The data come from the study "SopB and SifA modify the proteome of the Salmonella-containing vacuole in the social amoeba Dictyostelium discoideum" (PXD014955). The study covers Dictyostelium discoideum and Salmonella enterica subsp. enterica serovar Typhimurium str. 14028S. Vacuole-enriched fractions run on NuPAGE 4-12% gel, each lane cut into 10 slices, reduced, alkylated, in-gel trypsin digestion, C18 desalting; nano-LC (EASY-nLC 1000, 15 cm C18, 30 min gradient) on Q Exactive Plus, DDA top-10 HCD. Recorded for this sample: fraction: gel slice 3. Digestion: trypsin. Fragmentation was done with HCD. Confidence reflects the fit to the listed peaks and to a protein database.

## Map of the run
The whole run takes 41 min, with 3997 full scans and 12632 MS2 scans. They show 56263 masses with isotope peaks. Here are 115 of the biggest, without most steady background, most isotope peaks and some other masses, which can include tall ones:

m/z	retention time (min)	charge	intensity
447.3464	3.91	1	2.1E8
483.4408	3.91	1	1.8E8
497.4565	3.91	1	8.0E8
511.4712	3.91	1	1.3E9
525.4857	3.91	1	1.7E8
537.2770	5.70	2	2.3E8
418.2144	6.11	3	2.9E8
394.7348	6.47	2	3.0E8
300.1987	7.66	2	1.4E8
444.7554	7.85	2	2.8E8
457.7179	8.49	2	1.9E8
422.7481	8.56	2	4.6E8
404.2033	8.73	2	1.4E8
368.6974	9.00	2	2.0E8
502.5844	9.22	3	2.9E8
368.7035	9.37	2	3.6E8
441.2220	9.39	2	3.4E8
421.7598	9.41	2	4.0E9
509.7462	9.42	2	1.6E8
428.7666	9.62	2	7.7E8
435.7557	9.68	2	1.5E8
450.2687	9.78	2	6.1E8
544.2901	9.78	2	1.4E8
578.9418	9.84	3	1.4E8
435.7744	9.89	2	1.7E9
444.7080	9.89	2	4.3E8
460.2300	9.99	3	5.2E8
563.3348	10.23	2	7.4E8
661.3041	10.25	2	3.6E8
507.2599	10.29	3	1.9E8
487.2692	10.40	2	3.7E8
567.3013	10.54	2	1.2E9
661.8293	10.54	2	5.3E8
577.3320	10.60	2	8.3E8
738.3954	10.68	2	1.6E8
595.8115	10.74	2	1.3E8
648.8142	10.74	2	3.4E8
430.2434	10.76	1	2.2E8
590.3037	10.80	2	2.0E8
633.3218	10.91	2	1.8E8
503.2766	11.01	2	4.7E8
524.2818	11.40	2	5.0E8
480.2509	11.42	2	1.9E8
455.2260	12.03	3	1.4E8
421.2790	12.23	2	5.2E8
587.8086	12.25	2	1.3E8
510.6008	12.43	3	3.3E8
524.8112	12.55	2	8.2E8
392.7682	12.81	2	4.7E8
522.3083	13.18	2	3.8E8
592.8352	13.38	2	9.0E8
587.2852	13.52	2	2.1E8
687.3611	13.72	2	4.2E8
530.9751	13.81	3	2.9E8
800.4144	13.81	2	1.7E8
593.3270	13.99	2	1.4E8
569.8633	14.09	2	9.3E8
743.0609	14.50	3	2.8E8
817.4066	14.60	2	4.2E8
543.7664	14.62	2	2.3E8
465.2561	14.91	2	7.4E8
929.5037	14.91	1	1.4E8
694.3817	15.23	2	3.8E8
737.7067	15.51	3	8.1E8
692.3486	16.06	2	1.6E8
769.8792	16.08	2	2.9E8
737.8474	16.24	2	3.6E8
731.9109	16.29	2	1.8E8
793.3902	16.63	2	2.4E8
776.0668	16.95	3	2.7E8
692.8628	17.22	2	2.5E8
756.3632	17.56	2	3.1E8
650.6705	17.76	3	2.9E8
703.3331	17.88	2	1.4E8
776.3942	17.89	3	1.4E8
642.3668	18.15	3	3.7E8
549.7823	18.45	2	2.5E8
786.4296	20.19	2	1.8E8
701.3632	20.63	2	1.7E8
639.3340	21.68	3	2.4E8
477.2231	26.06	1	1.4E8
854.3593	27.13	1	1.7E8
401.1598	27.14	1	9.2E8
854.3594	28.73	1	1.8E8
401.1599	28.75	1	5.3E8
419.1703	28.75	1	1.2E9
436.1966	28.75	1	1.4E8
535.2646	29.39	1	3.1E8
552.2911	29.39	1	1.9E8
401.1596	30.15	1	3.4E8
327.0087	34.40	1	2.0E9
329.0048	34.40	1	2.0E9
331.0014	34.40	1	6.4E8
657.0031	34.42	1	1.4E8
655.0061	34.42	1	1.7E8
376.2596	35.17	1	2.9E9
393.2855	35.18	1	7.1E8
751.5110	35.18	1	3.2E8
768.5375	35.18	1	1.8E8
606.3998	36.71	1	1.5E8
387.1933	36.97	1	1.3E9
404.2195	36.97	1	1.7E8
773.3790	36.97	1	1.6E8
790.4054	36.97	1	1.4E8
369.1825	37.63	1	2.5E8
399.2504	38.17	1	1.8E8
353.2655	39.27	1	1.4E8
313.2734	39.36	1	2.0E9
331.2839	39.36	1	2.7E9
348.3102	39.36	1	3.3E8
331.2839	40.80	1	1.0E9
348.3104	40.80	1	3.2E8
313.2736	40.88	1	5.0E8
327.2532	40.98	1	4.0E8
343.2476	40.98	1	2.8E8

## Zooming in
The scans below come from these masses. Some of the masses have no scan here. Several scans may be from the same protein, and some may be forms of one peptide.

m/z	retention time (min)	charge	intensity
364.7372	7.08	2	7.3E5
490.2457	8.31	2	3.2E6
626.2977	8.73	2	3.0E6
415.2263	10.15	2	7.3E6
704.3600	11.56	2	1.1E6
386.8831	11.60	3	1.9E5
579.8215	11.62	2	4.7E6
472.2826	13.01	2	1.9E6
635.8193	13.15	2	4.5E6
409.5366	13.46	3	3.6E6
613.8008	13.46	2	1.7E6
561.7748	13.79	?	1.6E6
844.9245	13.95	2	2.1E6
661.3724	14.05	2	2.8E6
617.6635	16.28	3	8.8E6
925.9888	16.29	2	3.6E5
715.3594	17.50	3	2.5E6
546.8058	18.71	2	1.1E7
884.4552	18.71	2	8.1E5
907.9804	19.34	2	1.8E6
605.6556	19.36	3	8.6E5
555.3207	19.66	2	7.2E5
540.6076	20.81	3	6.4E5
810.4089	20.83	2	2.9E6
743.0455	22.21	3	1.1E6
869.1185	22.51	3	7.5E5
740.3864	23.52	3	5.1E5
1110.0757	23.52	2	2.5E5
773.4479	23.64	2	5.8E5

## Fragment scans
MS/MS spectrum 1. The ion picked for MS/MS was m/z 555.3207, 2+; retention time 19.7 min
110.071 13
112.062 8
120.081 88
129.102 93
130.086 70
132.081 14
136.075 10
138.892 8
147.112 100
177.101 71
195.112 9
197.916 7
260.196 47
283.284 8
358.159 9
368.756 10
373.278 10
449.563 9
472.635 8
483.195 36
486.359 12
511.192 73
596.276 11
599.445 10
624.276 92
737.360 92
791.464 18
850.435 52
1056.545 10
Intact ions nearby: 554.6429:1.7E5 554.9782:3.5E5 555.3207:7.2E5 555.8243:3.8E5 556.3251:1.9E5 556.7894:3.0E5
Call: (-17.03)-QFDHLLLLK
Certainty: secure
From: ABC transporter G family member 2 (abcG2, Q9NGP5)
Ion assignments:
110.071 13 immonium H
112.062 8 ?
120.081 88 immonium F
129.102 93 y1-18
130.086 70 y1-17
132.081 14 ?
136.075 10 ?
138.892 8 ?
147.112 100 y1
177.101 71 ?
195.112 9 ?
197.916 7 ?
260.196 47 y2
283.284 8 ?
358.159 9 ?
368.756 10 y6(2+)
373.278 10 y3
449.563 9 ?
472.635 8 ?
483.195 36 a4
486.359 12 y4
511.192 73 b4
596.276 11 a5
599.445 10 y5
624.276 92 b5
737.360 92 b6
791.464 18 ?
850.435 52 b7
1056.545 10 ?

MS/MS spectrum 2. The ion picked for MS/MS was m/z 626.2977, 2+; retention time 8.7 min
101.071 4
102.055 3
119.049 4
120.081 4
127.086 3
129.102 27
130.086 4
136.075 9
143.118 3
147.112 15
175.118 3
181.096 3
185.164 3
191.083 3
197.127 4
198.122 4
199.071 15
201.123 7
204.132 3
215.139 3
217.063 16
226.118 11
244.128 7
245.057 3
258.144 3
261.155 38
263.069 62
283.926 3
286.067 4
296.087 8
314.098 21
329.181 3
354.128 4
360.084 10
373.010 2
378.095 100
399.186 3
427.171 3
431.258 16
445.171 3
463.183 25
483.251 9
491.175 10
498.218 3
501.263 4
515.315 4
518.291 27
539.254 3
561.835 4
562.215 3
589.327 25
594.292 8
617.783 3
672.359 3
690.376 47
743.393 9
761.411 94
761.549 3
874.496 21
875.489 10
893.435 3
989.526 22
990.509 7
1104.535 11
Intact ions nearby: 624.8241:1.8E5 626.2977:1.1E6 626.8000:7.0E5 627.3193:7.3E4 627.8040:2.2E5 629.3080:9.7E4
Call: M(+15.99)DDIATASGINK
Certainty: secure
From: Dynamin-like protein A (dlpA, Q55F94)
Ion assignments:
101.071 4 ?
102.055 3 ?
119.049 4 ?
120.081 4 ?
127.086 3 ?
129.102 27 y1-18
130.086 4 y1-17
136.075 9 ?
143.118 3 ?
147.112 15 y1
175.118 3 ?
181.096 3 ?
185.164 3 ?
191.083 3 ?
197.127 4 ?
198.122 4 ?
199.071 15 b2-64
201.123 7 ?
204.132 3 ?
215.139 3 ?
217.063 16 ?
226.118 11 ?
244.128 7 y2-17
245.057 3 b2-18
258.144 3 internal SGI
261.155 38 y2
263.069 62 b2
283.926 3 ?
286.067 4 ?
296.087 8 ?
314.098 21 b3-64
329.181 3 internal ASGI
354.128 4 ?
360.084 10 b3-18
373.010 2 ?
378.095 100 b3
399.186 3 ?
427.171 3 ?
431.258 16 y4
445.171 3 ?
463.183 25 a4
483.251 9 ?
491.175 10 b4
498.218 3 b5-64
501.263 4 y5-17
515.315 4 ?
518.291 27 y5
539.254 3 ?
561.835 4 ?
562.215 3 b5
589.327 25 y6
594.292 8 ?
617.783 3 precursor-17(2+)
672.359 3 y7-18
690.376 47 y7
743.393 9 ?
761.411 94 y8
761.549 3 ?
874.496 21 y9
875.489 10 ?
893.435 3 ?
989.526 22 y10
990.509 7 ?
1104.535 11 ?

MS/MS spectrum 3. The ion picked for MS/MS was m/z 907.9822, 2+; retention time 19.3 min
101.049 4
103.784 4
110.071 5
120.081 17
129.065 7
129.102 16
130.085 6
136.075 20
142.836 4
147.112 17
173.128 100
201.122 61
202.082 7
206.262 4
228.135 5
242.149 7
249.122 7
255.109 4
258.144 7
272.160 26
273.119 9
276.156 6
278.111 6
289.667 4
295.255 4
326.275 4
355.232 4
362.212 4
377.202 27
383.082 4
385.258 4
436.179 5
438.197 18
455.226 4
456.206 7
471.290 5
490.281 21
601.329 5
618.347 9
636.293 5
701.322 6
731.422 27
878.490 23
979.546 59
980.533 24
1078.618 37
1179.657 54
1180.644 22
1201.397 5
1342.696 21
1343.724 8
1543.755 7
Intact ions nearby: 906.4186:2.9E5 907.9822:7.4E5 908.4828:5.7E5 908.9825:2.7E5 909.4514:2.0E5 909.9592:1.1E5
Call: SIASNYTVTFLQITEK
Certainty: secure
From: Dynamin-like protein A (dlpA, Q55F94)
Ion assignments:
101.049 4 ?
103.784 4 ?
110.071 5 ?
120.081 17 immonium F
129.065 7 ?
129.102 16 y1-18
130.085 6 y1-17
136.075 20 immonium Y
142.836 4 ?
147.112 17 y1
173.128 100 a2
201.122 61 b2
202.082 7 internal SN
206.262 4 ?
228.135 5 ?
242.149 7 internal LQ
249.122 7 internal TF
255.109 4 internal ASN-18
258.144 7 y2-18
272.160 26 b3
273.119 9 internal ASN
276.156 6 y2
278.111 6 internal NY
289.667 4 ?
295.255 4 ?
326.275 4 ?
355.232 4 internal LQI
362.212 4 ?
377.202 27 y3
383.082 4 ?
385.258 4 ?
436.179 5 internal ASNY
438.197 18 ?
455.226 4 b5-18
456.206 7 b5-17
471.290 5 ?
490.281 21 y4
601.329 5 y5-17
618.347 9 y5
636.293 5 b6
701.322 6 ?
731.422 27 y6
878.490 23 y7
979.546 59 y8
980.533 24 ?
1078.618 37 y9
1179.657 54 y10
1180.644 22 ?
1201.397 5 ?
1342.696 21 ?
1343.724 8 ?
1543.755 7 ?

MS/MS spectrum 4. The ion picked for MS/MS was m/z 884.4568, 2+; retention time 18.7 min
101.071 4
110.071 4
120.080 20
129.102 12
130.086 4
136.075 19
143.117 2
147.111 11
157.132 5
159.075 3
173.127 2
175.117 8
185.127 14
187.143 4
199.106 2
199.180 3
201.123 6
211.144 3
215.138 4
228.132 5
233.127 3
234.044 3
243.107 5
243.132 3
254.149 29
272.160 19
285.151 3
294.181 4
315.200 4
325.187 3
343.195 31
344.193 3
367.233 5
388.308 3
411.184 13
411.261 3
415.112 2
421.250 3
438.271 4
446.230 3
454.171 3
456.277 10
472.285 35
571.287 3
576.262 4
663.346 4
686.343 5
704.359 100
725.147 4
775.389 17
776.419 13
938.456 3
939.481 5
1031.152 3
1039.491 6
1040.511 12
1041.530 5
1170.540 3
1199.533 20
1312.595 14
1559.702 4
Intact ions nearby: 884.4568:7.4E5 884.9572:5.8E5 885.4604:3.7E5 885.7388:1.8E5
Call: ASLAILC(+57.02)TYAPPTDFK
Certainty: secure
From: Protein transport protein SEC31 (sec31, Q55CT5)
Ion assignments:
101.071 4 ?
110.071 4 ?
120.080 20 immonium F
129.102 12 y1-18
130.086 4 y1-17
136.075 19 immonium Y
143.117 2 ?
147.111 11 y1
157.132 5 internal LA-28
159.075 3 b2
173.127 2 internal SL-28
175.117 8 ?
185.127 14 internal LA
187.143 4 ?
199.106 2 internal PT
199.180 3 ?
201.123 6 internal SL
211.144 3 ?
215.138 4 ?
228.132 5 ?
233.127 3 ?
234.044 3 ?
243.107 5 ?
243.132 3 ?
254.149 29 b3-18
272.160 19 b3
285.151 3 ?
294.181 4 y2
315.200 4 a4
325.187 3 b4-18
343.195 31 b4
344.193 3 ?
367.233 5 ?
388.308 3 ?
411.184 13 internal PPTD
411.261 3 ?
415.112 2 ?
421.250 3 ?
438.271 4 b5-18
446.230 3 ?
454.171 3 ?
456.277 10 b5
472.285 35 ?
571.287 3 ?
576.262 4 ?
663.346 4 ?
686.343 5 y6-18
704.359 100 y6
725.147 4 ?
775.389 17 y7
776.419 13 ?
938.456 3 y8
939.481 5 ?
1031.152 3 ?
1039.491 6 y9
1040.511 12 ?
1041.530 5 ?
1170.540 3 ?
1199.533 20 y10
1312.595 14 y11
1559.702 4 ?

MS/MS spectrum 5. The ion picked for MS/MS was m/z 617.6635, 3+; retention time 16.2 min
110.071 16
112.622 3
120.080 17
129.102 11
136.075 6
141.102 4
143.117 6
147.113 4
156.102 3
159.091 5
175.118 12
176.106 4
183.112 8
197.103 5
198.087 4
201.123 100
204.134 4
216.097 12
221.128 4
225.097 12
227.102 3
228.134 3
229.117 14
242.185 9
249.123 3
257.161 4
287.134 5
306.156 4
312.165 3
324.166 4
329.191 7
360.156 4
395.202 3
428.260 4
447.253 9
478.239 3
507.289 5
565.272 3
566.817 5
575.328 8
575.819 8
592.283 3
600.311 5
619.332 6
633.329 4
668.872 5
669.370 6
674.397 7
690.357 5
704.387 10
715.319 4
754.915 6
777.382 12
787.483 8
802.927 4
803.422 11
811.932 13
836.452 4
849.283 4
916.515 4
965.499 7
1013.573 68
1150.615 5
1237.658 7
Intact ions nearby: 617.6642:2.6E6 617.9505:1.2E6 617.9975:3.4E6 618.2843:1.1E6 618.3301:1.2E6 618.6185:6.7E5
Call: DLNTAVSHPEIVFVGPR
Certainty: secure
From: Dynamin-like protein A (dlpA, Q55F94)
Ion assignments:
110.071 16 immonium H
112.622 3 ?
120.080 17 immonium F
129.102 11 ?
136.075 6 ?
141.102 4 ?
143.117 6 ?
147.113 4 ?
156.102 3 ?
159.091 5 ?
175.118 12 y1
176.106 4 ?
183.112 8 ?
197.103 5 internal SH-28
198.087 4 internal NT-18
201.123 100 a2
204.134 4 ?
216.097 12 internal NT
221.128 4 ?
225.097 12 internal SH
227.102 3 internal PE
228.134 3 internal LN
229.117 14 b2
242.185 9 ?
249.123 3 ?
257.161 4 ?
287.134 5 internal NTA
306.156 4 internal VSH-18
312.165 3 y3-17
324.166 4 internal VSH
329.191 7 y3
360.156 4 ?
395.202 3 internal AVSH
428.260 4 y4
447.253 9 ?
478.239 3 ?
507.289 5 y9(2+)
565.272 3 ?
566.817 5 y10-18(2+)
575.328 8 y5
575.819 8 y10(2+)
592.283 3 ?
600.311 5 ?
619.332 6 y11(2+)
633.329 4 ?
668.872 5 y12(2+)
669.370 6 y12(2+) 13C
674.397 7 y6
690.357 5 ?
704.387 10 y13(2+)
715.319 4 ?
754.915 6 y14(2+)
777.382 12 ?
787.483 8 y7
802.927 4 y15-18(2+)
803.422 11 y15-17(2+)
811.932 13 y15(2+)
836.452 4 ?
849.283 4 ?
916.515 4 y8
965.499 7 ?
1013.573 68 y9
1150.615 5 y10
1237.658 7 y11

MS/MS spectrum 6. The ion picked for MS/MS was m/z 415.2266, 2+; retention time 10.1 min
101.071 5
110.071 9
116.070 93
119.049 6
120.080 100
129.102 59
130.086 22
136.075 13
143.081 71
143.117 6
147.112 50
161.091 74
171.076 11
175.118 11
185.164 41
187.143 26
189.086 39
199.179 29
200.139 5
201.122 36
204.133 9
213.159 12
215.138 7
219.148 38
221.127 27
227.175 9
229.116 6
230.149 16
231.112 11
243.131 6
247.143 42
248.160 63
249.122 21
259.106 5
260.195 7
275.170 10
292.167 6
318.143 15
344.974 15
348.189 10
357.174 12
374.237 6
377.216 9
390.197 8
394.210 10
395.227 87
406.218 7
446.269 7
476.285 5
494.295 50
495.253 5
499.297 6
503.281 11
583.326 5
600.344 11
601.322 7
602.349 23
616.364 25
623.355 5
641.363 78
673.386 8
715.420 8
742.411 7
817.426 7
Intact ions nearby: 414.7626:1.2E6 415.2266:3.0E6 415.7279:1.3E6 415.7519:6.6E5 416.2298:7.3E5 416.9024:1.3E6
Call: STFVFTK
Certainty: secure
From: Dynamin-like protein A (dlpA, Q55F94)
Ion assignments:
101.071 5 ?
110.071 9 ?
116.070 93 ?
119.049 6 ?
120.080 100 immonium F
129.102 59 y1-18
130.086 22 y1-17
136.075 13 ?
143.081 71 ?
143.117 6 ?
147.112 50 y1
161.091 74 a2
171.076 11 b2-18
175.118 11 ?
185.164 41 ?
187.143 26 ?
189.086 39 b2
199.179 29 ?
200.139 5 ?
201.122 36 ?
204.133 9 ?
213.159 12 ?
215.138 7 ?
219.148 38 internal FV-28
221.127 27 internal TF-28
227.175 9 ?
229.116 6 ?
230.149 16 y2-18
231.112 11 internal TF-18
243.131 6 ?
247.143 42 internal FV
248.160 63 y2
249.122 21 internal TF
259.106 5 ?
260.195 7 ?
275.170 10 ?
292.167 6 ?
318.143 15 b3-18
344.974 15 ?
348.189 10 internal TFV
357.174 12 ?
374.237 6 ?
377.216 9 y3-18
390.197 8 ?
394.210 10 internal FVF
395.227 87 y3
406.218 7 precursor-18(2+)
446.269 7 ?
476.285 5 y4-18
494.295 50 y4
495.253 5 ?
499.297 6 ?
503.281 11 ?
583.326 5 ?
600.344 11 ?
601.322 7 ?
602.349 23 ?
616.364 25 ?
623.355 5 y5-18
641.363 78 y5
673.386 8 ?
715.420 8 ?
742.411 7 y6
817.426 7 ?

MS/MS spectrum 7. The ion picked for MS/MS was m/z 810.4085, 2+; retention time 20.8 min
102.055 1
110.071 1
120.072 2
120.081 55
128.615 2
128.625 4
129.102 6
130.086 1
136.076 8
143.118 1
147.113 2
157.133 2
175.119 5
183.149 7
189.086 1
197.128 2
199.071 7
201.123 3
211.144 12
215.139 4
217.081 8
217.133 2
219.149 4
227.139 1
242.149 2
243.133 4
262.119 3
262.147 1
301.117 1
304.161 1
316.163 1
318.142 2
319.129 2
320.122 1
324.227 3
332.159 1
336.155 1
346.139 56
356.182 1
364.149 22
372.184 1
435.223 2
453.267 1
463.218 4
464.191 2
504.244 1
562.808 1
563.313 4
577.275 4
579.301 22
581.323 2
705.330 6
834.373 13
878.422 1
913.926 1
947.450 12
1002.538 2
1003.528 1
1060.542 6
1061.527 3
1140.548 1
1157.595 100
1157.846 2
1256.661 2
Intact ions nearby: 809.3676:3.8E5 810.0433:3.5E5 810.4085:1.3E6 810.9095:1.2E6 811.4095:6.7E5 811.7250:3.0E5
Call: DTFVPLIEQLC(+57.02)ER
Certainty: secure
From: Dynamin-like protein A (dlpA, Q55F94)
Ion assignments:
102.055 1 immonium E
110.071 1 ?
120.072 2 ?
120.081 55 immonium F
128.615 2 ?
128.625 4 ?
129.102 6 ?
130.086 1 ?
136.076 8 ?
143.118 1 ?
147.113 2 ?
157.133 2 ?
175.119 5 y1
183.149 7 internal PL-28
189.086 1 a2
197.128 2 internal VP
199.071 7 b2-18
201.123 3 ?
211.144 12 internal PL
215.139 4 internal IE-28
217.081 8 b2
217.133 2 ?
219.149 4 ?
227.139 1 ?
242.149 2 internal QL
243.133 4 internal IE
262.119 3 ?
262.147 1 ?
301.117 1 ?
304.161 1 y2
316.163 1 ?
318.142 2 ?
319.129 2 ?
320.122 1 ?
324.227 3 internal PLI
332.159 1 ?
336.155 1 a3
346.139 56 b3-18
356.182 1 ?
364.149 22 b3
372.184 1 ?
435.223 2 a4
453.267 1 internal PLIE
463.218 4 b4
464.191 2 y3
504.244 1 ?
562.808 1 ?
563.313 4 ?
577.275 4 y4
579.301 22 y9(2+)
581.323 2 internal PLIEQ
705.330 6 y5
834.373 13 y6
878.422 1 ?
913.926 1 ?
947.450 12 y7
1002.538 2 ?
1003.528 1 ?
1060.542 6 y8
1061.527 3 ?
1140.548 1 ?
1157.595 100 y9
1157.846 2 ?
1256.661 2 y10

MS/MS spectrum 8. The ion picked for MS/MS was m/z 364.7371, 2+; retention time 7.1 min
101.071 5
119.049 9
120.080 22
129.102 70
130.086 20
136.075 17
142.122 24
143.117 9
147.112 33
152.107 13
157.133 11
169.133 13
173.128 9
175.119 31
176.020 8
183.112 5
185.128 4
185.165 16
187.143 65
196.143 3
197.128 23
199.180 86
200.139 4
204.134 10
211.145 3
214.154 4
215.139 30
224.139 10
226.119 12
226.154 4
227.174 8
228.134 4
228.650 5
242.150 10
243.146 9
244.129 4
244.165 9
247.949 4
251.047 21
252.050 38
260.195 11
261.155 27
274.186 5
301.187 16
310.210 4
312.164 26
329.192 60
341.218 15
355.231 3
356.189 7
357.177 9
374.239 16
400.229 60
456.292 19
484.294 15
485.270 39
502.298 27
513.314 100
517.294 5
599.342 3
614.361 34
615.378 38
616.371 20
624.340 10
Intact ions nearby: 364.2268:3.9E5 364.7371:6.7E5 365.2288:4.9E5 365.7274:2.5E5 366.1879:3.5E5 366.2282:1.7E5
Call: not identified

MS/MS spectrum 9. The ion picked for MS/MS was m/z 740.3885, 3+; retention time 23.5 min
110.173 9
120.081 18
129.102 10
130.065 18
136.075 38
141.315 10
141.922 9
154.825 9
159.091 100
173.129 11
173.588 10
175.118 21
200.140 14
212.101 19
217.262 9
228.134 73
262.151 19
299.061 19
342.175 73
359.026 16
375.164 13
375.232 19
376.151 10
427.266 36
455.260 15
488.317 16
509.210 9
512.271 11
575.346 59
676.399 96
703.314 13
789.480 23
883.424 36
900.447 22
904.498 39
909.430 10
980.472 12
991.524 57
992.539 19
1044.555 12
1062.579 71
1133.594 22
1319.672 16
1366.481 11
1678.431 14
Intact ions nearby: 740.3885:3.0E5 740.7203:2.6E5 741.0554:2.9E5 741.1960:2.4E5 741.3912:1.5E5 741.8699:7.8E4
Call: LNNIPNYAWAASDLTSLISR
Certainty: secure
From: Dynamin-like protein A (dlpA, Q55F94)
Ion assignments:
110.173 9 ?
120.081 18 ?
129.102 10 ?
130.065 18 ?
136.075 38 immonium Y
141.315 10 ?
141.922 9 ?
154.825 9 ?
159.091 100 immonium W
173.129 11 ?
173.588 10 ?
175.118 21 y1
200.140 14 a2
212.101 19 internal PN
217.262 9 ?
228.134 73 b2
262.151 19 y2
299.061 19 ?
342.175 73 b3
359.026 16 ?
375.164 13 internal PNY
375.232 19 y3
376.151 10 ?
427.266 36 a4
455.260 15 b4
488.317 16 y4
509.210 9 ?
512.271 11 ?
575.346 59 y5
676.399 96 y6
703.314 13 internal PNYAWA
789.480 23 y7
883.424 36 b8-17
900.447 22 b8
904.498 39 y8
909.430 10 ?
980.472 12 ?
991.524 57 y9
992.539 19 ?
1044.555 12 y10-18
1062.579 71 y10
1133.594 22 y11
1319.672 16 y12
1366.481 11 ?
1678.431 14 ?

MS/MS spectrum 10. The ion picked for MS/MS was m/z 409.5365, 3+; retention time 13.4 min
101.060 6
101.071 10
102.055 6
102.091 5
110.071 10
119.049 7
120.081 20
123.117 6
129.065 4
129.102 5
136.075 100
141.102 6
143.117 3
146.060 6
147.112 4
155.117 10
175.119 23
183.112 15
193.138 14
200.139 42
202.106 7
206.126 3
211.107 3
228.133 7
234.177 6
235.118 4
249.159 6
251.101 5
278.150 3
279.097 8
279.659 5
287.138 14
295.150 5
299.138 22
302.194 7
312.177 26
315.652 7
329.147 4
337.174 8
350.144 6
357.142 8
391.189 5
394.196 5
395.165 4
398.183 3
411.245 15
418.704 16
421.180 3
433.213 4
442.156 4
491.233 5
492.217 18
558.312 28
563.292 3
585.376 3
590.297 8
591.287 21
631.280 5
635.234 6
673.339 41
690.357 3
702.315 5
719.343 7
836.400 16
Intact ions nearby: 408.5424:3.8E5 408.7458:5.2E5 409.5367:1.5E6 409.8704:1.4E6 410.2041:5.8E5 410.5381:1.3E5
Call: NLYYDFVHR
Certainty: secure
From: Dynamin-like protein A (dlpA, Q55F94)
Ion assignments:
101.060 6 ?
101.071 10 ?
102.055 6 ?
102.091 5 ?
110.071 10 immonium H
119.049 7 ?
120.081 20 immonium F
123.117 6 ?
129.065 4 ?
129.102 5 ?
136.075 100 immonium Y
141.102 6 ?
143.117 3 ?
146.060 6 ?
147.112 4 ?
155.117 10 ?
175.119 23 y1
183.112 15 ?
193.138 14 ?
200.139 42 a2
202.106 7 ?
206.126 3 y3(2+)
211.107 3 b2-17
228.133 7 b2
234.177 6 ?
235.118 4 ?
249.159 6 ?
251.101 5 internal YD-28
278.150 3 ?
279.097 8 internal YD
279.659 5 y4(2+)
287.138 14 ?
295.150 5 y2-17
299.138 22 ?
302.194 7 ?
312.177 26 y2
315.652 7 ?
329.147 4 ?
337.174 8 y5(2+)
350.144 6 ?
357.142 8 ?
391.189 5 ?
394.196 5 ?
395.165 4 ?
398.183 3 ?
411.245 15 y3
418.704 16 y6(2+)
421.180 3 ?
433.213 4 ?
442.156 4 internal YYD
491.233 5 y7-18(2+)
492.217 18 ?
558.312 28 y4
563.292 3 ?
585.376 3 ?
590.297 8 ?
591.287 21 ?
631.280 5 ?
635.234 6 ?
673.339 41 y5
690.357 3 ?
702.315 5 ?
719.343 7 ?
836.400 16 y6

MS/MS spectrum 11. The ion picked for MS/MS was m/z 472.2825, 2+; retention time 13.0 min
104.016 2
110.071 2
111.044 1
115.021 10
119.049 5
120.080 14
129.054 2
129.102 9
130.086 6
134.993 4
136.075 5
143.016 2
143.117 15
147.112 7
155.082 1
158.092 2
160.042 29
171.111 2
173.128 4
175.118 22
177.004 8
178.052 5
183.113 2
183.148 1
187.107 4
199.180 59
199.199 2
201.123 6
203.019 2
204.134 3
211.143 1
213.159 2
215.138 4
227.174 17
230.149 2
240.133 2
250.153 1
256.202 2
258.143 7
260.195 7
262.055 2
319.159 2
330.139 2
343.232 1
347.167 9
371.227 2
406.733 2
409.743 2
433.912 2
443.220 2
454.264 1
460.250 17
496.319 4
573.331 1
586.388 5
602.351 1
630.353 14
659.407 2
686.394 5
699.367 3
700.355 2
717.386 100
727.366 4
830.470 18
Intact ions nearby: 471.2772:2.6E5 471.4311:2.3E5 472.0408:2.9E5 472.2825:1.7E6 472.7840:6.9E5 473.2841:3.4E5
Call: ILSGILGDR
Certainty: secure
From: Protein transport protein SEC31 (sec31, Q55CT5)
Ion assignments:
104.016 2 ?
110.071 2 ?
111.044 1 ?
115.021 10 ?
119.049 5 ?
120.080 14 ?
129.054 2 ?
129.102 9 ?
130.086 6 ?
134.993 4 ?
136.075 5 ?
143.016 2 ?
143.117 15 internal GI-28
147.112 7 ?
155.082 1 ?
158.092 2 y1-17
160.042 29 ?
171.111 2 internal GI
173.128 4 internal LS-28
175.118 22 y1
177.004 8 ?
178.052 5 ?
183.113 2 internal LS-18
183.148 1 ?
187.107 4 ?
199.180 59 a2
199.199 2 ?
201.123 6 internal LS
203.019 2 ?
204.134 3 ?
211.143 1 ?
213.159 2 ?
215.138 4 ?
227.174 17 b2
230.149 2 ?
240.133 2 internal LSG-18
250.153 1 ?
256.202 2 ?
258.143 7 internal LSG
260.195 7 ?
262.055 2 ?
319.159 2 ?
330.139 2 y3-17
343.232 1 a4
347.167 9 y3
371.227 2 b4
406.733 2 y8-18(2+)
409.743 2 ?
433.912 2 ?
443.220 2 y4-17
454.264 1 ?
460.250 17 y4
496.319 4 ?
573.331 1 y5
586.388 5 ?
602.351 1 ?
630.353 14 y6
659.407 2 ?
686.394 5 ?
699.367 3 ?
700.355 2 y7-17
717.386 100 y7
727.366 4 ?
830.470 18 y8

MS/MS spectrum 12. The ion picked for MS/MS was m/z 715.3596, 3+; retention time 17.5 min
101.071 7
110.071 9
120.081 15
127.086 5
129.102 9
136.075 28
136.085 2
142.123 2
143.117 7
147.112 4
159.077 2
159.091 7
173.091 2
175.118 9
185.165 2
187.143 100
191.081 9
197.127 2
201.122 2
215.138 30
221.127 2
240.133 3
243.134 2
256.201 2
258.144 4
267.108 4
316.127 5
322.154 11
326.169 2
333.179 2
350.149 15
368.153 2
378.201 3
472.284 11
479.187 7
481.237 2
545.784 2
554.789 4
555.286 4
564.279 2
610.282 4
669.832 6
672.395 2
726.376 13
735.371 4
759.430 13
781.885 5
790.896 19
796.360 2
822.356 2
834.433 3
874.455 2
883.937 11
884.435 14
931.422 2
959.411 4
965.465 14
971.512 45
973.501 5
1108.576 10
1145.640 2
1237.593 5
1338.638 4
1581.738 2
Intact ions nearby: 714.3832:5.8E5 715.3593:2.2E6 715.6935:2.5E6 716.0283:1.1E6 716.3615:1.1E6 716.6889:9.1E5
Call: TIYWELTEHPDSSLPSIR
Certainty: secure
From: Dynamin-like protein A (dlpA, Q55F94)
Ion assignments:
101.071 7 ?
110.071 9 immonium H
120.081 15 ?
127.086 5 ?
129.102 9 ?
136.075 28 immonium Y
136.085 2 ?
142.123 2 ?
143.117 7 ?
147.112 4 ?
159.077 2 ?
159.091 7 immonium W
173.091 2 ?
175.118 9 y1
185.165 2 ?
187.143 100 a2
191.081 9 ?
197.127 2 b2-18
201.122 2 internal SL
215.138 30 b2
221.127 2 ?
240.133 3 ?
243.134 2 internal EL
256.201 2 ?
258.144 4 ?
267.108 4 internal EH
316.127 5 internal WE
322.154 11 internal YW-28
326.169 2 ?
333.179 2 ?
350.149 15 internal YW
368.153 2 internal TEH
378.201 3 b3
472.284 11 y4
479.187 7 internal YWE
481.237 2 internal LTEH
545.784 2 y10-18(2+)
554.789 4 y10(2+)
555.286 4 y10(2+) 13C
564.279 2 b4
610.282 4 ?
669.832 6 y12(2+)
672.395 2 y6
726.376 13 y13(2+)
735.371 4 ?
759.430 13 y7
781.885 5 y14-18(2+)
790.896 19 y14(2+)
796.360 2 ?
822.356 2 ?
834.433 3 ?
874.455 2 y8
883.937 11 y15(2+)
884.435 14 y15(2+) 13C
931.422 2 ?
959.411 4 ?
965.465 14 y16(2+)
971.512 45 y9
973.501 5 ?
1108.576 10 y10
1145.640 2 ?
1237.593 5 ?
1338.638 4 ?
1581.738 2 ?

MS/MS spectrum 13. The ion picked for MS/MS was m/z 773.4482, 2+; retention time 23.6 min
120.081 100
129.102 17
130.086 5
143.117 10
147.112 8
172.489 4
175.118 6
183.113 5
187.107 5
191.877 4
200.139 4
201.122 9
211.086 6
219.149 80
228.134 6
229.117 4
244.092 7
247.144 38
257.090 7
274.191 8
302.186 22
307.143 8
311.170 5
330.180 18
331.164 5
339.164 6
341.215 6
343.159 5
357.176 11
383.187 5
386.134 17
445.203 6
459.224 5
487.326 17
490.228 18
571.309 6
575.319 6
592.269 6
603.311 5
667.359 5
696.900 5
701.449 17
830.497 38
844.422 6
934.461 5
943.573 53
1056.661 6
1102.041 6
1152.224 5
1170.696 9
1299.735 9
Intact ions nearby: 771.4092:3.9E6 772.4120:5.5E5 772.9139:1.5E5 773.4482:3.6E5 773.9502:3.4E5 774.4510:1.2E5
Call: FVENIIETLNLLK
Certainty: secure
From: ABC transporter G family member 2 (abcG2, Q9NGP5)
Ion assignments:
120.081 100 immonium F
129.102 17 y1-18
130.086 5 y1-17
143.117 10 ?
147.112 8 y1
172.489 4 ?
175.118 6 ?
183.113 5 ?
187.107 5 ?
191.877 4 ?
200.139 4 internal NI-28
201.122 9 internal VE-28
211.086 6 ?
219.149 80 a2
228.134 6 internal NI
229.117 4 internal VE
244.092 7 internal EN
247.144 38 b2
257.090 7 ?
274.191 8 ?
302.186 22 ?
307.143 8 ?
311.170 5 ?
330.180 18 ?
331.164 5 ?
339.164 6 internal ENI-18
341.215 6 internal NII
343.159 5 internal VEN
357.176 11 internal ENI
383.187 5 ?
386.134 17 ?
445.203 6 ?
459.224 5 ?
487.326 17 y4
490.228 18 b4
571.309 6 ?
575.319 6 a5
592.269 6 ?
603.311 5 b5
667.359 5 ?
696.900 5 ?
701.449 17 y6
830.497 38 y7
844.422 6 ?
934.461 5 ?
943.573 53 y8
1056.661 6 y9
1102.041 6 ?
1152.224 5 ?
1170.696 9 y10
1299.735 9 y11

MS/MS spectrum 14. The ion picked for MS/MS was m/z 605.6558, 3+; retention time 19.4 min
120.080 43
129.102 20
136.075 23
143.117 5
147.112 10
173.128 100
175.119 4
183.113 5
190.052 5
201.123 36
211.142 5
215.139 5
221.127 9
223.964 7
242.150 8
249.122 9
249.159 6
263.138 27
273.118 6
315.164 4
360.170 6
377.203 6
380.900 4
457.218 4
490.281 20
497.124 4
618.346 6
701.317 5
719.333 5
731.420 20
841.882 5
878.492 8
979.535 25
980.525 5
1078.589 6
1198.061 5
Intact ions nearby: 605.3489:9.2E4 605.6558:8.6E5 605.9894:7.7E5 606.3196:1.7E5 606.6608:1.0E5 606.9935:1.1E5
The same neutral mass as scan 3, in a different charge state and at about the same time. The peaks in common include scan 3's b2, y1, y3, y4, y5, y6, y7 and y8.
Call: SIASNYTVTFLQITEK
Certainty: secure
From: Dynamin-like protein A (dlpA, Q55F94)
Ion assignments:
120.080 43 immonium F
129.102 20 y1-18
136.075 23 immonium Y
143.117 5 ?
147.112 10 y1
173.128 100 a2
175.119 4 ?
183.113 5 b2-18
190.052 5 ?
201.123 36 b2
211.142 5 ?
215.139 5 internal IT
221.127 9 internal TF-28
223.964 7 ?
242.150 8 internal LQ
249.122 9 internal TF
249.159 6 ?
263.138 27 ?
273.118 6 internal ASN
315.164 4 ?
360.170 6 y3-17
377.203 6 y3
380.900 4 ?
457.218 4 ?
490.281 20 y4
497.124 4 ?
618.346 6 y5
701.317 5 ?
719.333 5 b7-18
731.420 20 y6
841.882 5 ?
878.492 8 y7
979.535 25 y8
980.525 5 ?
1078.589 6 y9
1198.061 5 ?

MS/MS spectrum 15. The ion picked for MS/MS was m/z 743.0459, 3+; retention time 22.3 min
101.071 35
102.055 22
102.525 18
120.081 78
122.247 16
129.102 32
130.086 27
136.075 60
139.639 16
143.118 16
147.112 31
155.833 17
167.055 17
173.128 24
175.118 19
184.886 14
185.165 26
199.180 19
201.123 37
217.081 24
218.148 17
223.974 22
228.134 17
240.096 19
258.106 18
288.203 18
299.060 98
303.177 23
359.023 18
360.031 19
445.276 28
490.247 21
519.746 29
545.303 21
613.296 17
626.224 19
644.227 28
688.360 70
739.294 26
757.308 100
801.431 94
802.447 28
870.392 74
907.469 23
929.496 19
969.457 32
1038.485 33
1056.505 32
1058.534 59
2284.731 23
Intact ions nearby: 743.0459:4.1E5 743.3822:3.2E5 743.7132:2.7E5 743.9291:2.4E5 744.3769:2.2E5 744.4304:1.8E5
Call: EFDHDIIVSIEQLNENLAK
Certainty: secure
From: Dynamin-like protein A (dlpA, Q55F94)
Ion assignments:
101.071 35 immonium Q
102.055 22 a1
102.525 18 ?
120.081 78 immonium F
122.247 16 ?
129.102 32 y1-18
130.086 27 y1-17
136.075 60 ?
139.639 16 ?
143.118 16 ?
147.112 31 y1
155.833 17 ?
167.055 17 ?
173.128 24 ?
175.118 19 ?
184.886 14 ?
185.165 26 ?
199.180 19 ?
201.123 37 y2-17
217.081 24 ?
218.148 17 y2
223.974 22 ?
228.134 17 internal LN
240.096 19 internal EQ-18
258.106 18 internal EQ
288.203 18 ?
299.060 98 ?
303.177 23 ?
359.023 18 ?
360.031 19 ?
445.276 28 y4
490.247 21 ?
519.746 29 b9-18(2+)
545.303 21 ?
613.296 17 ?
626.224 19 b5-18
644.227 28 b5
688.360 70 y6
739.294 26 b6-18
757.308 100 b6
801.431 94 y7
802.447 28 ?
870.392 74 b7
907.469 23 ?
929.496 19 y8
969.457 32 b8
1038.485 33 b9-18
1056.505 32 b9
1058.534 59 y9
2284.731 23 ?

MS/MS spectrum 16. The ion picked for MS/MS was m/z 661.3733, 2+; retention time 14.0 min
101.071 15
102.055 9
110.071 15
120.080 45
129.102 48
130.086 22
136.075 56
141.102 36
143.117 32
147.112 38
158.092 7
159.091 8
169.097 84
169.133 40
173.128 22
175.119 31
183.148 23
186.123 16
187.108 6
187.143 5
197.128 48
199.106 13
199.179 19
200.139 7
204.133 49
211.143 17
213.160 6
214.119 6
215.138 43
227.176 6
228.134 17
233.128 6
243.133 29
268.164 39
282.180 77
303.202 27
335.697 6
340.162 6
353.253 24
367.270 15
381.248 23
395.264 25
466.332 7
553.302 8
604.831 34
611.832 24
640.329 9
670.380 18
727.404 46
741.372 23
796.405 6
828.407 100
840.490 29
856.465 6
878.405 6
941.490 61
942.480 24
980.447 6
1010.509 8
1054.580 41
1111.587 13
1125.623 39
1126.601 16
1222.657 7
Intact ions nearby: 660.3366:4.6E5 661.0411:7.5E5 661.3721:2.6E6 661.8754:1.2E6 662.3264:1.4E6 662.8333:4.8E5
Call: VPALLSTSSYVGK
Certainty: secure
From: Protein transport protein SEC31 (sec31, Q55CT5)
Ion assignments:
101.071 15 ?
102.055 9 ?
110.071 15 ?
120.080 45 ?
129.102 48 y1-18
130.086 22 y1-17
136.075 56 immonium Y
141.102 36 internal PA-28
143.117 32 ?
147.112 38 y1
158.092 7 ?
159.091 8 ?
169.097 84 internal PA
169.133 40 a2
173.128 22 ?
175.119 31 ?
183.148 23 ?
186.123 16 y2-18
187.108 6 y2-17
187.143 5 ?
197.128 48 b2
199.106 13 ?
199.179 19 internal LL-28
200.139 7 ?
204.133 49 y2
211.143 17 ?
213.160 6 ?
214.119 6 ?
215.138 43 ?
227.176 6 internal LL
228.134 17 ?
233.128 6 ?
243.133 29 ?
268.164 39 b3
282.180 77 internal PAL
303.202 27 y3
335.697 6 ?
340.162 6 ?
353.253 24 a4
367.270 15 ?
381.248 23 b4
395.264 25 internal PALL
466.332 7 ?
553.302 8 y5
604.831 34 ?
611.832 24 y12(2+)
640.329 9 y6
670.380 18 ?
727.404 46 ?
741.372 23 y7
796.405 6 ?
828.407 100 y8
840.490 29 ?
856.465 6 b9
878.405 6 ?
941.490 61 y9
942.480 24 ?
980.447 6 ?
1010.509 8 ?
1054.580 41 y10
1111.587 13 ?
1125.623 39 y11
1126.601 16 ?
1222.657 7 y12

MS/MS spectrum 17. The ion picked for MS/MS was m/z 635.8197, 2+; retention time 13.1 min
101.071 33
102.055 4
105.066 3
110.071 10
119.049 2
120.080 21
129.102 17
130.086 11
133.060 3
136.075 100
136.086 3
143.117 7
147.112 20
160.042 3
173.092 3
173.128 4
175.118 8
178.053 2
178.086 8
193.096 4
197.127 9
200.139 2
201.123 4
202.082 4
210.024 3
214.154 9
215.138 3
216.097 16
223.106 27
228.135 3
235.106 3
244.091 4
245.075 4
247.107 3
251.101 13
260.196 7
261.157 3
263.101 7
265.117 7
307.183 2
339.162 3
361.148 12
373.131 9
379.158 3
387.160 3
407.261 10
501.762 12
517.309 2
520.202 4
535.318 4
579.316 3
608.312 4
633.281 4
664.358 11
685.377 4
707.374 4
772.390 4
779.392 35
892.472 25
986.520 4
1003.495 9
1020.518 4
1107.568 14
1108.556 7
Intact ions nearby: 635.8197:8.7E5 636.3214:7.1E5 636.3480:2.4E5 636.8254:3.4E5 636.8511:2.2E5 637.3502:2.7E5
Call: YSQIDEQFLK
Certainty: secure
From: Dynamin-like protein A (dlpA, Q55F94)
Ion assignments:
101.071 33 immonium Q
102.055 4 immonium E
105.066 3 ?
110.071 10 ?
119.049 2 ?
120.080 21 immonium F
129.102 17 y1-18
130.086 11 y1-17
133.060 3 ?
136.075 100 immonium Y
136.086 3 ?
143.117 7 ?
147.112 20 y1
160.042 3 ?
173.092 3 ?
173.128 4 ?
175.118 8 ?
178.053 2 ?
178.086 8 ?
193.096 4 ?
197.127 9 ?
200.139 2 ?
201.123 4 ?
202.082 4 ?
210.024 3 ?
214.154 9 ?
215.138 3 ?
216.097 16 internal SQ
223.106 27 a2
228.135 3 ?
235.106 3 ?
244.091 4 ?
245.075 4 internal DE
247.107 3 ?
251.101 13 b2
260.196 7 y2
261.157 3 internal FL
263.101 7 ?
265.117 7 ?
307.183 2 ?
339.162 3 ?
361.148 12 b3-18
373.131 9 internal DEQ
379.158 3 b3
387.160 3 ?
407.261 10 y3
501.762 12 y8-18(2+)
517.309 2 y4-18
520.202 4 internal DEQF
535.318 4 y4
579.316 3 ?
608.312 4 ?
633.281 4 ?
664.358 11 y5
685.377 4 ?
707.374 4 ?
772.390 4 ?
779.392 35 y6
892.472 25 y7
986.520 4 ?
1003.495 9 y8-17
1020.518 4 y8
1107.568 14 y9
1108.556 7 ?

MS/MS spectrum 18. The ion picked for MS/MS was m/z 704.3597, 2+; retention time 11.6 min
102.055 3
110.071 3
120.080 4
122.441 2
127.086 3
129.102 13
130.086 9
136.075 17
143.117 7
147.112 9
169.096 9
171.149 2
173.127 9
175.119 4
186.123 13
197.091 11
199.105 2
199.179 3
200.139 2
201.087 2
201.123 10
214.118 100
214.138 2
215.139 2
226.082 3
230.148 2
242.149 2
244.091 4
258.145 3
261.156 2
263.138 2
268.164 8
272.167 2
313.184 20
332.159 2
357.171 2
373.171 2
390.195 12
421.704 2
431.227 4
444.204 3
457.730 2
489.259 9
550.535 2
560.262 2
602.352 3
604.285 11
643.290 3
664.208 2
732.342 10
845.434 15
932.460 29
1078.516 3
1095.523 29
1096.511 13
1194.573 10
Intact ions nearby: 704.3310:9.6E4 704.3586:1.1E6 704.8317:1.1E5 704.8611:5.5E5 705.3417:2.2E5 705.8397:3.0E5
Call: VNVYSLQDVNEK
Certainty: secure
From: Protein transport protein SEC31 (sec31, Q55CT5)
Ion assignments:
102.055 3 immonium E
110.071 3 ?
120.080 4 ?
122.441 2 ?
127.086 3 ?
129.102 13 y1-18
130.086 9 y1-17
136.075 17 immonium Y
143.117 7 ?
147.112 9 y1
169.096 9 ?
171.149 2 ?
173.127 9 internal SL-28
175.119 4 ?
186.123 13 a2
197.091 11 b2-17
199.105 2 ?
199.179 3 ?
200.139 2 ?
201.087 2 ?
201.123 10 internal SL
214.118 100 b2
214.138 2 ?
215.139 2 ?
226.082 3 ?
230.148 2 ?
242.149 2 internal LQ
244.091 4 internal QD
258.145 3 y2-18
261.156 2 ?
263.138 2 internal VY
268.164 8 ?
272.167 2 ?
313.184 20 b3
332.159 2 ?
357.171 2 internal LQD
373.171 2 y3-17
390.195 12 y3
421.704 2 ?
431.227 4 ?
444.204 3 internal SLQD
457.730 2 y8-18(2+)
489.259 9 y4
550.535 2 ?
560.262 2 ?
602.352 3 ?
604.285 11 y5
643.290 3 ?
664.208 2 ?
732.342 10 y6
845.434 15 y7
932.460 29 y8
1078.516 3 y9-17
1095.523 29 y9
1096.511 13 ?
1194.573 10 y10

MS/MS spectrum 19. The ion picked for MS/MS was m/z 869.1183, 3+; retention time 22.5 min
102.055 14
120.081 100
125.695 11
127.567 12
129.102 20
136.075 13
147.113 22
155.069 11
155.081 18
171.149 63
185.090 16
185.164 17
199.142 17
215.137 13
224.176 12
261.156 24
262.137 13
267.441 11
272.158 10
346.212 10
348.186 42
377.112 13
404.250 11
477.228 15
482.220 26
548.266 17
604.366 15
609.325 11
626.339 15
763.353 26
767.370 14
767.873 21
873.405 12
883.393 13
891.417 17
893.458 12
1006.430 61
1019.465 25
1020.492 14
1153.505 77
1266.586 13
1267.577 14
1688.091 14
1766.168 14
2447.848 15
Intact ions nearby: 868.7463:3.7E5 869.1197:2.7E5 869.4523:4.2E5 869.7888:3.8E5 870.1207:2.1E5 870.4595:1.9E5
Call: TTLNLTLIDSPGLLFDQSQAESNK
Certainty: probable
From: Dynamin-like protein A (dlpA, Q55F94)
Ion assignments:
102.055 14 immonium E
120.081 100 immonium F
125.695 11 ?
127.567 12 ?
129.102 20 y1-18
136.075 13 ?
147.113 22 y1
155.069 11 ?
155.081 18 internal PG
171.149 63 ?
185.090 16 b2-18
185.164 17 ?
199.142 17 ?
215.137 13 internal TL
224.176 12 ?
261.156 24 y2
262.137 13 ?
267.441 11 ?
272.158 10 ?
346.212 10 ?
348.186 42 y3
377.112 13 ?
404.250 11 ?
477.228 15 y4
482.220 26 ?
548.266 17 y5
604.366 15 ?
609.325 11 ?
626.339 15 b6-18
763.353 26 y7
767.370 14 y14(2+)
767.873 21 y14(2+) 13C
873.405 12 y8-18
883.393 13 ?
891.417 17 y8
893.458 12 ?
1006.430 61 y9
1019.465 25 ?
1020.492 14 ?
1153.505 77 y10
1266.586 13 y11
1267.577 14 ?
1688.091 14 ?
1766.168 14 ?
2447.848 15 ?

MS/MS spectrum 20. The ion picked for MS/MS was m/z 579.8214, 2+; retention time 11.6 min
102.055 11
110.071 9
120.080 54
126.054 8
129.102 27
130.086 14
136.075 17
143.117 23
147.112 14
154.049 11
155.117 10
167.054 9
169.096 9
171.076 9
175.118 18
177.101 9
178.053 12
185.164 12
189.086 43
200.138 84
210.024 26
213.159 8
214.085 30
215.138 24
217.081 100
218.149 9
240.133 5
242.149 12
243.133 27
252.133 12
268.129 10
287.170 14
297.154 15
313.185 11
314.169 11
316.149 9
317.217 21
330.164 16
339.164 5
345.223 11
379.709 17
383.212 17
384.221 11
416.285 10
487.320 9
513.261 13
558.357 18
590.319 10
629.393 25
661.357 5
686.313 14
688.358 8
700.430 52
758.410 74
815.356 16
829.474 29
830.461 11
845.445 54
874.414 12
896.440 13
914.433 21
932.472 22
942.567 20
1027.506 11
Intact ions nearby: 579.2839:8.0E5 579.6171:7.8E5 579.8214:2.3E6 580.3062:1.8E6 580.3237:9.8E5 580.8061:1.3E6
Call: SELEAAAAVVAK
Certainty: secure
From: Dynamin-like protein A (dlpA, Q55F94)
Ion assignments:
102.055 11 immonium E
110.071 9 ?
120.080 54 ?
126.054 8 ?
129.102 27 y1-18
130.086 14 y1-17
136.075 17 ?
143.117 23 ?
147.112 14 y1
154.049 11 ?
155.117 10 ?
167.054 9 ?
169.096 9 ?
171.076 9 ?
175.118 18 ?
177.101 9 ?
178.053 12 ?
185.164 12 ?
189.086 43 a2
200.138 84 y2-18
210.024 26 ?
213.159 8 ?
214.085 30 ?
215.138 24 ?
217.081 100 b2
218.149 9 y2
240.133 5 ?
242.149 12 internal AAV
243.133 27 ?
252.133 12 ?
268.129 10 ?
287.170 14 ?
297.154 15 ?
313.185 11 internal AAAV
314.169 11 internal LEA
316.149 9 ?
317.217 21 y3
330.164 16 b3
339.164 5 ?
345.223 11 ?
379.709 17 ?
383.212 17 ?
384.221 11 ?
416.285 10 y4
487.320 9 y5
513.261 13 ?
558.357 18 y6
590.319 10 ?
629.393 25 y7
661.357 5 ?
686.313 14 ?
688.358 8 ?
700.430 52 y8
758.410 74 ?
815.356 16 ?
829.474 29 y9
830.461 11 ?
845.445 54 ?
874.414 12 ?
896.440 13 ?
914.433 21 ?
932.472 22 ?
942.567 20 y10
1027.506 11 ?

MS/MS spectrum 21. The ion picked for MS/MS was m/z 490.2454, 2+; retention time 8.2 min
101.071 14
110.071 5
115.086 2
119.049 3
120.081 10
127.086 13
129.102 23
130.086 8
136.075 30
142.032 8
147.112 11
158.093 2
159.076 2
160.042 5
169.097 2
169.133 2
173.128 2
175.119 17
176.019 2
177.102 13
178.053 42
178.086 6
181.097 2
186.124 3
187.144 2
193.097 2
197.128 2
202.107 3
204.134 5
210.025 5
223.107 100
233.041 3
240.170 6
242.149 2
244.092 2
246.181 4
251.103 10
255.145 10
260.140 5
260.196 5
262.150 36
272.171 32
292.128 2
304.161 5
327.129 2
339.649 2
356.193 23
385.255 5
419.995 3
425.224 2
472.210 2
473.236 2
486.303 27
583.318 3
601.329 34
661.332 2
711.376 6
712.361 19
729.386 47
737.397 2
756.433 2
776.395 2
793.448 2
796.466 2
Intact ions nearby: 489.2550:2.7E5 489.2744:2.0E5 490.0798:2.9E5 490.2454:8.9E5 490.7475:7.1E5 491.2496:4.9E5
Call: SYQDTIPR
Certainty: secure
From: Dynamin-like protein A (dlpA, Q55F94)
Ion assignments:
101.071 14 immonium Q
110.071 5 ?
115.086 2 ?
119.049 3 ?
120.081 10 ?
127.086 13 ?
129.102 23 ?
130.086 8 ?
136.075 30 immonium Y
142.032 8 ?
147.112 11 ?
158.093 2 y1-17
159.076 2 ?
160.042 5 ?
169.097 2 ?
169.133 2 ?
173.128 2 ?
175.119 17 y1
176.019 2 ?
177.102 13 ?
178.053 42 ?
178.086 6 ?
181.097 2 ?
186.124 3 ?
187.144 2 ?
193.097 2 ?
197.128 2 ?
202.107 3 ?
204.134 5 ?
210.025 5 ?
223.107 100 a2
233.041 3 ?
240.170 6 ?
242.149 2 ?
244.092 2 internal QD
246.181 4 ?
251.103 10 b2
255.145 10 y2-17
260.140 5 ?
260.196 5 ?
262.150 36 ?
272.171 32 y2
292.128 2 internal YQ
304.161 5 ?
327.129 2 ?
339.649 2 ?
356.193 23 y6-18(2+)
385.255 5 y3
419.995 3 ?
425.224 2 ?
472.210 2 ?
473.236 2 ?
486.303 27 y4
583.318 3 y5-18
601.329 34 y5
661.332 2 ?
711.376 6 y6-18
712.361 19 y6-17
729.386 47 y6
737.397 2 ?
756.433 2 ?
776.395 2 ?
793.448 2 ?
796.466 2 ?

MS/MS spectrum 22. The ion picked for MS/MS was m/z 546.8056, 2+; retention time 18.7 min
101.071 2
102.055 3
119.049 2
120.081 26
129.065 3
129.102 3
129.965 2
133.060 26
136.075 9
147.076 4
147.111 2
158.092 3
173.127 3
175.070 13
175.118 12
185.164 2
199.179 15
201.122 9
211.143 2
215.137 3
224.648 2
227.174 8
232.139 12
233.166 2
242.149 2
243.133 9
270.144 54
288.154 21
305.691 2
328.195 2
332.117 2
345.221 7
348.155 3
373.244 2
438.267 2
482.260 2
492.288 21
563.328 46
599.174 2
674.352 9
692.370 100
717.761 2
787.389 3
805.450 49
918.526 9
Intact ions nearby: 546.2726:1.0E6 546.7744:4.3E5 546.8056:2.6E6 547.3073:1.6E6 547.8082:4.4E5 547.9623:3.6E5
Call: SSLIEAFIGR
Certainty: secure
From: Dynamin-like protein A (dlpA, Q55F94)
Ion assignments:
101.071 2 ?
102.055 3 immonium E
119.049 2 ?
120.081 26 immonium F
129.065 3 ?
129.102 3 ?
129.965 2 ?
133.060 26 ?
136.075 9 ?
147.076 4 a2
147.111 2 ?
158.092 3 y1-17
173.127 3 internal SL-28
175.070 13 b2
175.118 12 y1
185.164 2 ?
199.179 15 internal LI-28
201.122 9 internal SL
211.143 2 ?
215.137 3 internal IE-28
224.648 2 ?
227.174 8 internal LI
232.139 12 y2
233.166 2 ?
242.149 2 ?
243.133 9 internal IE
270.144 54 b3-18
288.154 21 b3
305.691 2 ?
328.195 2 y3-17
332.117 2 ?
345.221 7 y3
348.155 3 internal EAF
373.244 2 ?
438.267 2 ?
482.260 2 ?
492.288 21 y4
563.328 46 y5
599.174 2 ?
674.352 9 y6-18
692.370 100 y6
717.761 2 ?
787.389 3 ?
805.450 49 y7
918.526 9 y8

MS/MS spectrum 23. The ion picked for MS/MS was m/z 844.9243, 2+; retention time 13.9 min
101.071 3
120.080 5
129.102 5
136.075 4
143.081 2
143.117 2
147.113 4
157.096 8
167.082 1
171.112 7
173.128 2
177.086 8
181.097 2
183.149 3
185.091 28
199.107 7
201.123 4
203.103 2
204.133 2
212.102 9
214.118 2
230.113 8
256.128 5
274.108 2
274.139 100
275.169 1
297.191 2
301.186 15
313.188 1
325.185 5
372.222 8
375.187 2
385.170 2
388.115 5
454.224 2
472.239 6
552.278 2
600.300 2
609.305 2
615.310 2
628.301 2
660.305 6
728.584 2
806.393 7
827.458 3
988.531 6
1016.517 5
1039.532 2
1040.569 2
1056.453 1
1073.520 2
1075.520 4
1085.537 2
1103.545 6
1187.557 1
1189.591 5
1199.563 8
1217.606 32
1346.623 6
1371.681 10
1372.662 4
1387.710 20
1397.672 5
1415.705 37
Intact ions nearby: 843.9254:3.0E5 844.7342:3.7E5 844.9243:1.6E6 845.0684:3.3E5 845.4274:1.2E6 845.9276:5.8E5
Call: AASLFC(+57.02)RPLSNPTPSA
Certainty: secure
From: Dynamin-like protein A (dlpA, Q55F94)
Ion assignments:
101.071 3 ?
120.080 5 immonium F
129.102 5 ?
136.075 4 ?
143.081 2 b2
143.117 2 ?
147.113 4 ?
157.096 8 internal PS-28
167.082 1 internal PS-18
171.112 7 internal PT-28
173.128 2 internal SL-28
177.086 8 y2
181.097 2 internal PT-18
183.149 3 ?
185.091 28 internal PS
199.107 7 internal PT
201.123 4 internal SL
203.103 2 ?
204.133 2 ?
212.102 9 b3-18
214.118 2 ?
230.113 8 b3
256.128 5 y3-18
274.108 2 ?
274.139 100 y3
275.169 1 ?
297.191 2 ?
301.186 15 ?
313.188 1 ?
325.185 5 b4-18
372.222 8 ?
375.187 2 y4
385.170 2 ?
388.115 5 ?
454.224 2 y5-18
472.239 6 y5
552.278 2 b10(2+)
600.300 2 y11(2+)
609.305 2 b11(2+)
615.310 2 ?
628.301 2 ?
660.305 6 ?
728.584 2 ?
806.393 7 b7
827.458 3 ?
988.531 6 a9
1016.517 5 b9
1039.532 2 ?
1040.569 2 ?
1056.453 1 ?
1073.520 2 ?
1075.520 4 ?
1085.537 2 ?
1103.545 6 ?
1187.557 1 ?
1189.591 5 ?
1199.563 8 y11
1217.606 32 b11
1346.623 6 ?
1371.681 10 ?
1372.662 4 ?
1387.710 20 a13
1397.672 5 ?
1415.705 37 b13

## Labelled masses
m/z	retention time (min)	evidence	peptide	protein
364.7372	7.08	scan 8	unknown	-
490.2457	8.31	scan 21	SYQDTIPR	dlpA
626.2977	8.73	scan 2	M(+15.99)DDIATASGINK	dlpA
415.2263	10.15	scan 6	STFVFTK	dlpA
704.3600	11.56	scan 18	VNVYSLQDVNEK	sec31
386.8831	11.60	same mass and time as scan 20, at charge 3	SELEAAAAVVAK	dlpA
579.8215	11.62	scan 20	SELEAAAAVVAK	dlpA
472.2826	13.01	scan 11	ILSGILGDR	sec31
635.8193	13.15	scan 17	YSQIDEQFLK	dlpA
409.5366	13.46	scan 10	NLYYDFVHR	dlpA
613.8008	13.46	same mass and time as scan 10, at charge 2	NLYYDFVHR	dlpA
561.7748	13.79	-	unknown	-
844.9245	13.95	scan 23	AASLFC(+57.02)RPLSNPTPSA	dlpA
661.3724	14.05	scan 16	VPALLSTSSYVGK	sec31
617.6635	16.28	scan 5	DLNTAVSHPEIVFVGPR	dlpA
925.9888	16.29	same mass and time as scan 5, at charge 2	DLNTAVSHPEIVFVGPR	dlpA
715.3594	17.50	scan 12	TIYWELTEHPDSSLPSIR	dlpA
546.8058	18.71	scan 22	SSLIEAFIGR	dlpA
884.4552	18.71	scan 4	ASLAILC(+57.02)TYAPPTDFK	sec31
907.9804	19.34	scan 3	SIASNYTVTFLQITEK	dlpA
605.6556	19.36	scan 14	SIASNYTVTFLQITEK	dlpA
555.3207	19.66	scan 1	(-17.03)-QFDHLLLLK	abcG2
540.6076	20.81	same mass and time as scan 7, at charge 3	DTFVPLIEQLC(+57.02)ER	dlpA
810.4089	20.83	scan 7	DTFVPLIEQLC(+57.02)ER	dlpA
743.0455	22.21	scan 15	EFDHDIIVSIEQLNENLAK	dlpA
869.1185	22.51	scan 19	TTLNLTLIDSPGLLFDQSQAESNK	dlpA
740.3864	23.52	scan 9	LNNIPNYAWAASDLTSLISR	dlpA
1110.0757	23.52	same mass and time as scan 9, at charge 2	LNNIPNYAWAASDLTSLISR	dlpA
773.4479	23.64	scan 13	FVENIIETLNLLK	abcG2

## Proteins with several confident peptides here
- Scans 1 and 13: 2 peptides of ABC transporter G family member 2 (abcG2, Q9NGP5). These scans cover residues 835-847 and 926-934 of its 1328 residues.
- Scans 2, 3, 5, 6, 7, 9, 10, 12, 14, 15, 17, 19, 20, 21, 22 and 23: 15 peptides of Dynamin-like protein A (dlpA, Q55F94). These scans cover residues 92-103, 187-203, 208-217, 268-286, 307-330, 375-381, 472-479, 512-527, 608-652, 724-732, 750-767 and 855-880 of its 880 residues.
- Scans 4, 11, 16 and 18: 4 peptides of Protein transport protein SEC31 (sec31, Q55CT5). These scans cover residues 348-372 and 717-741 of its 1355 residues.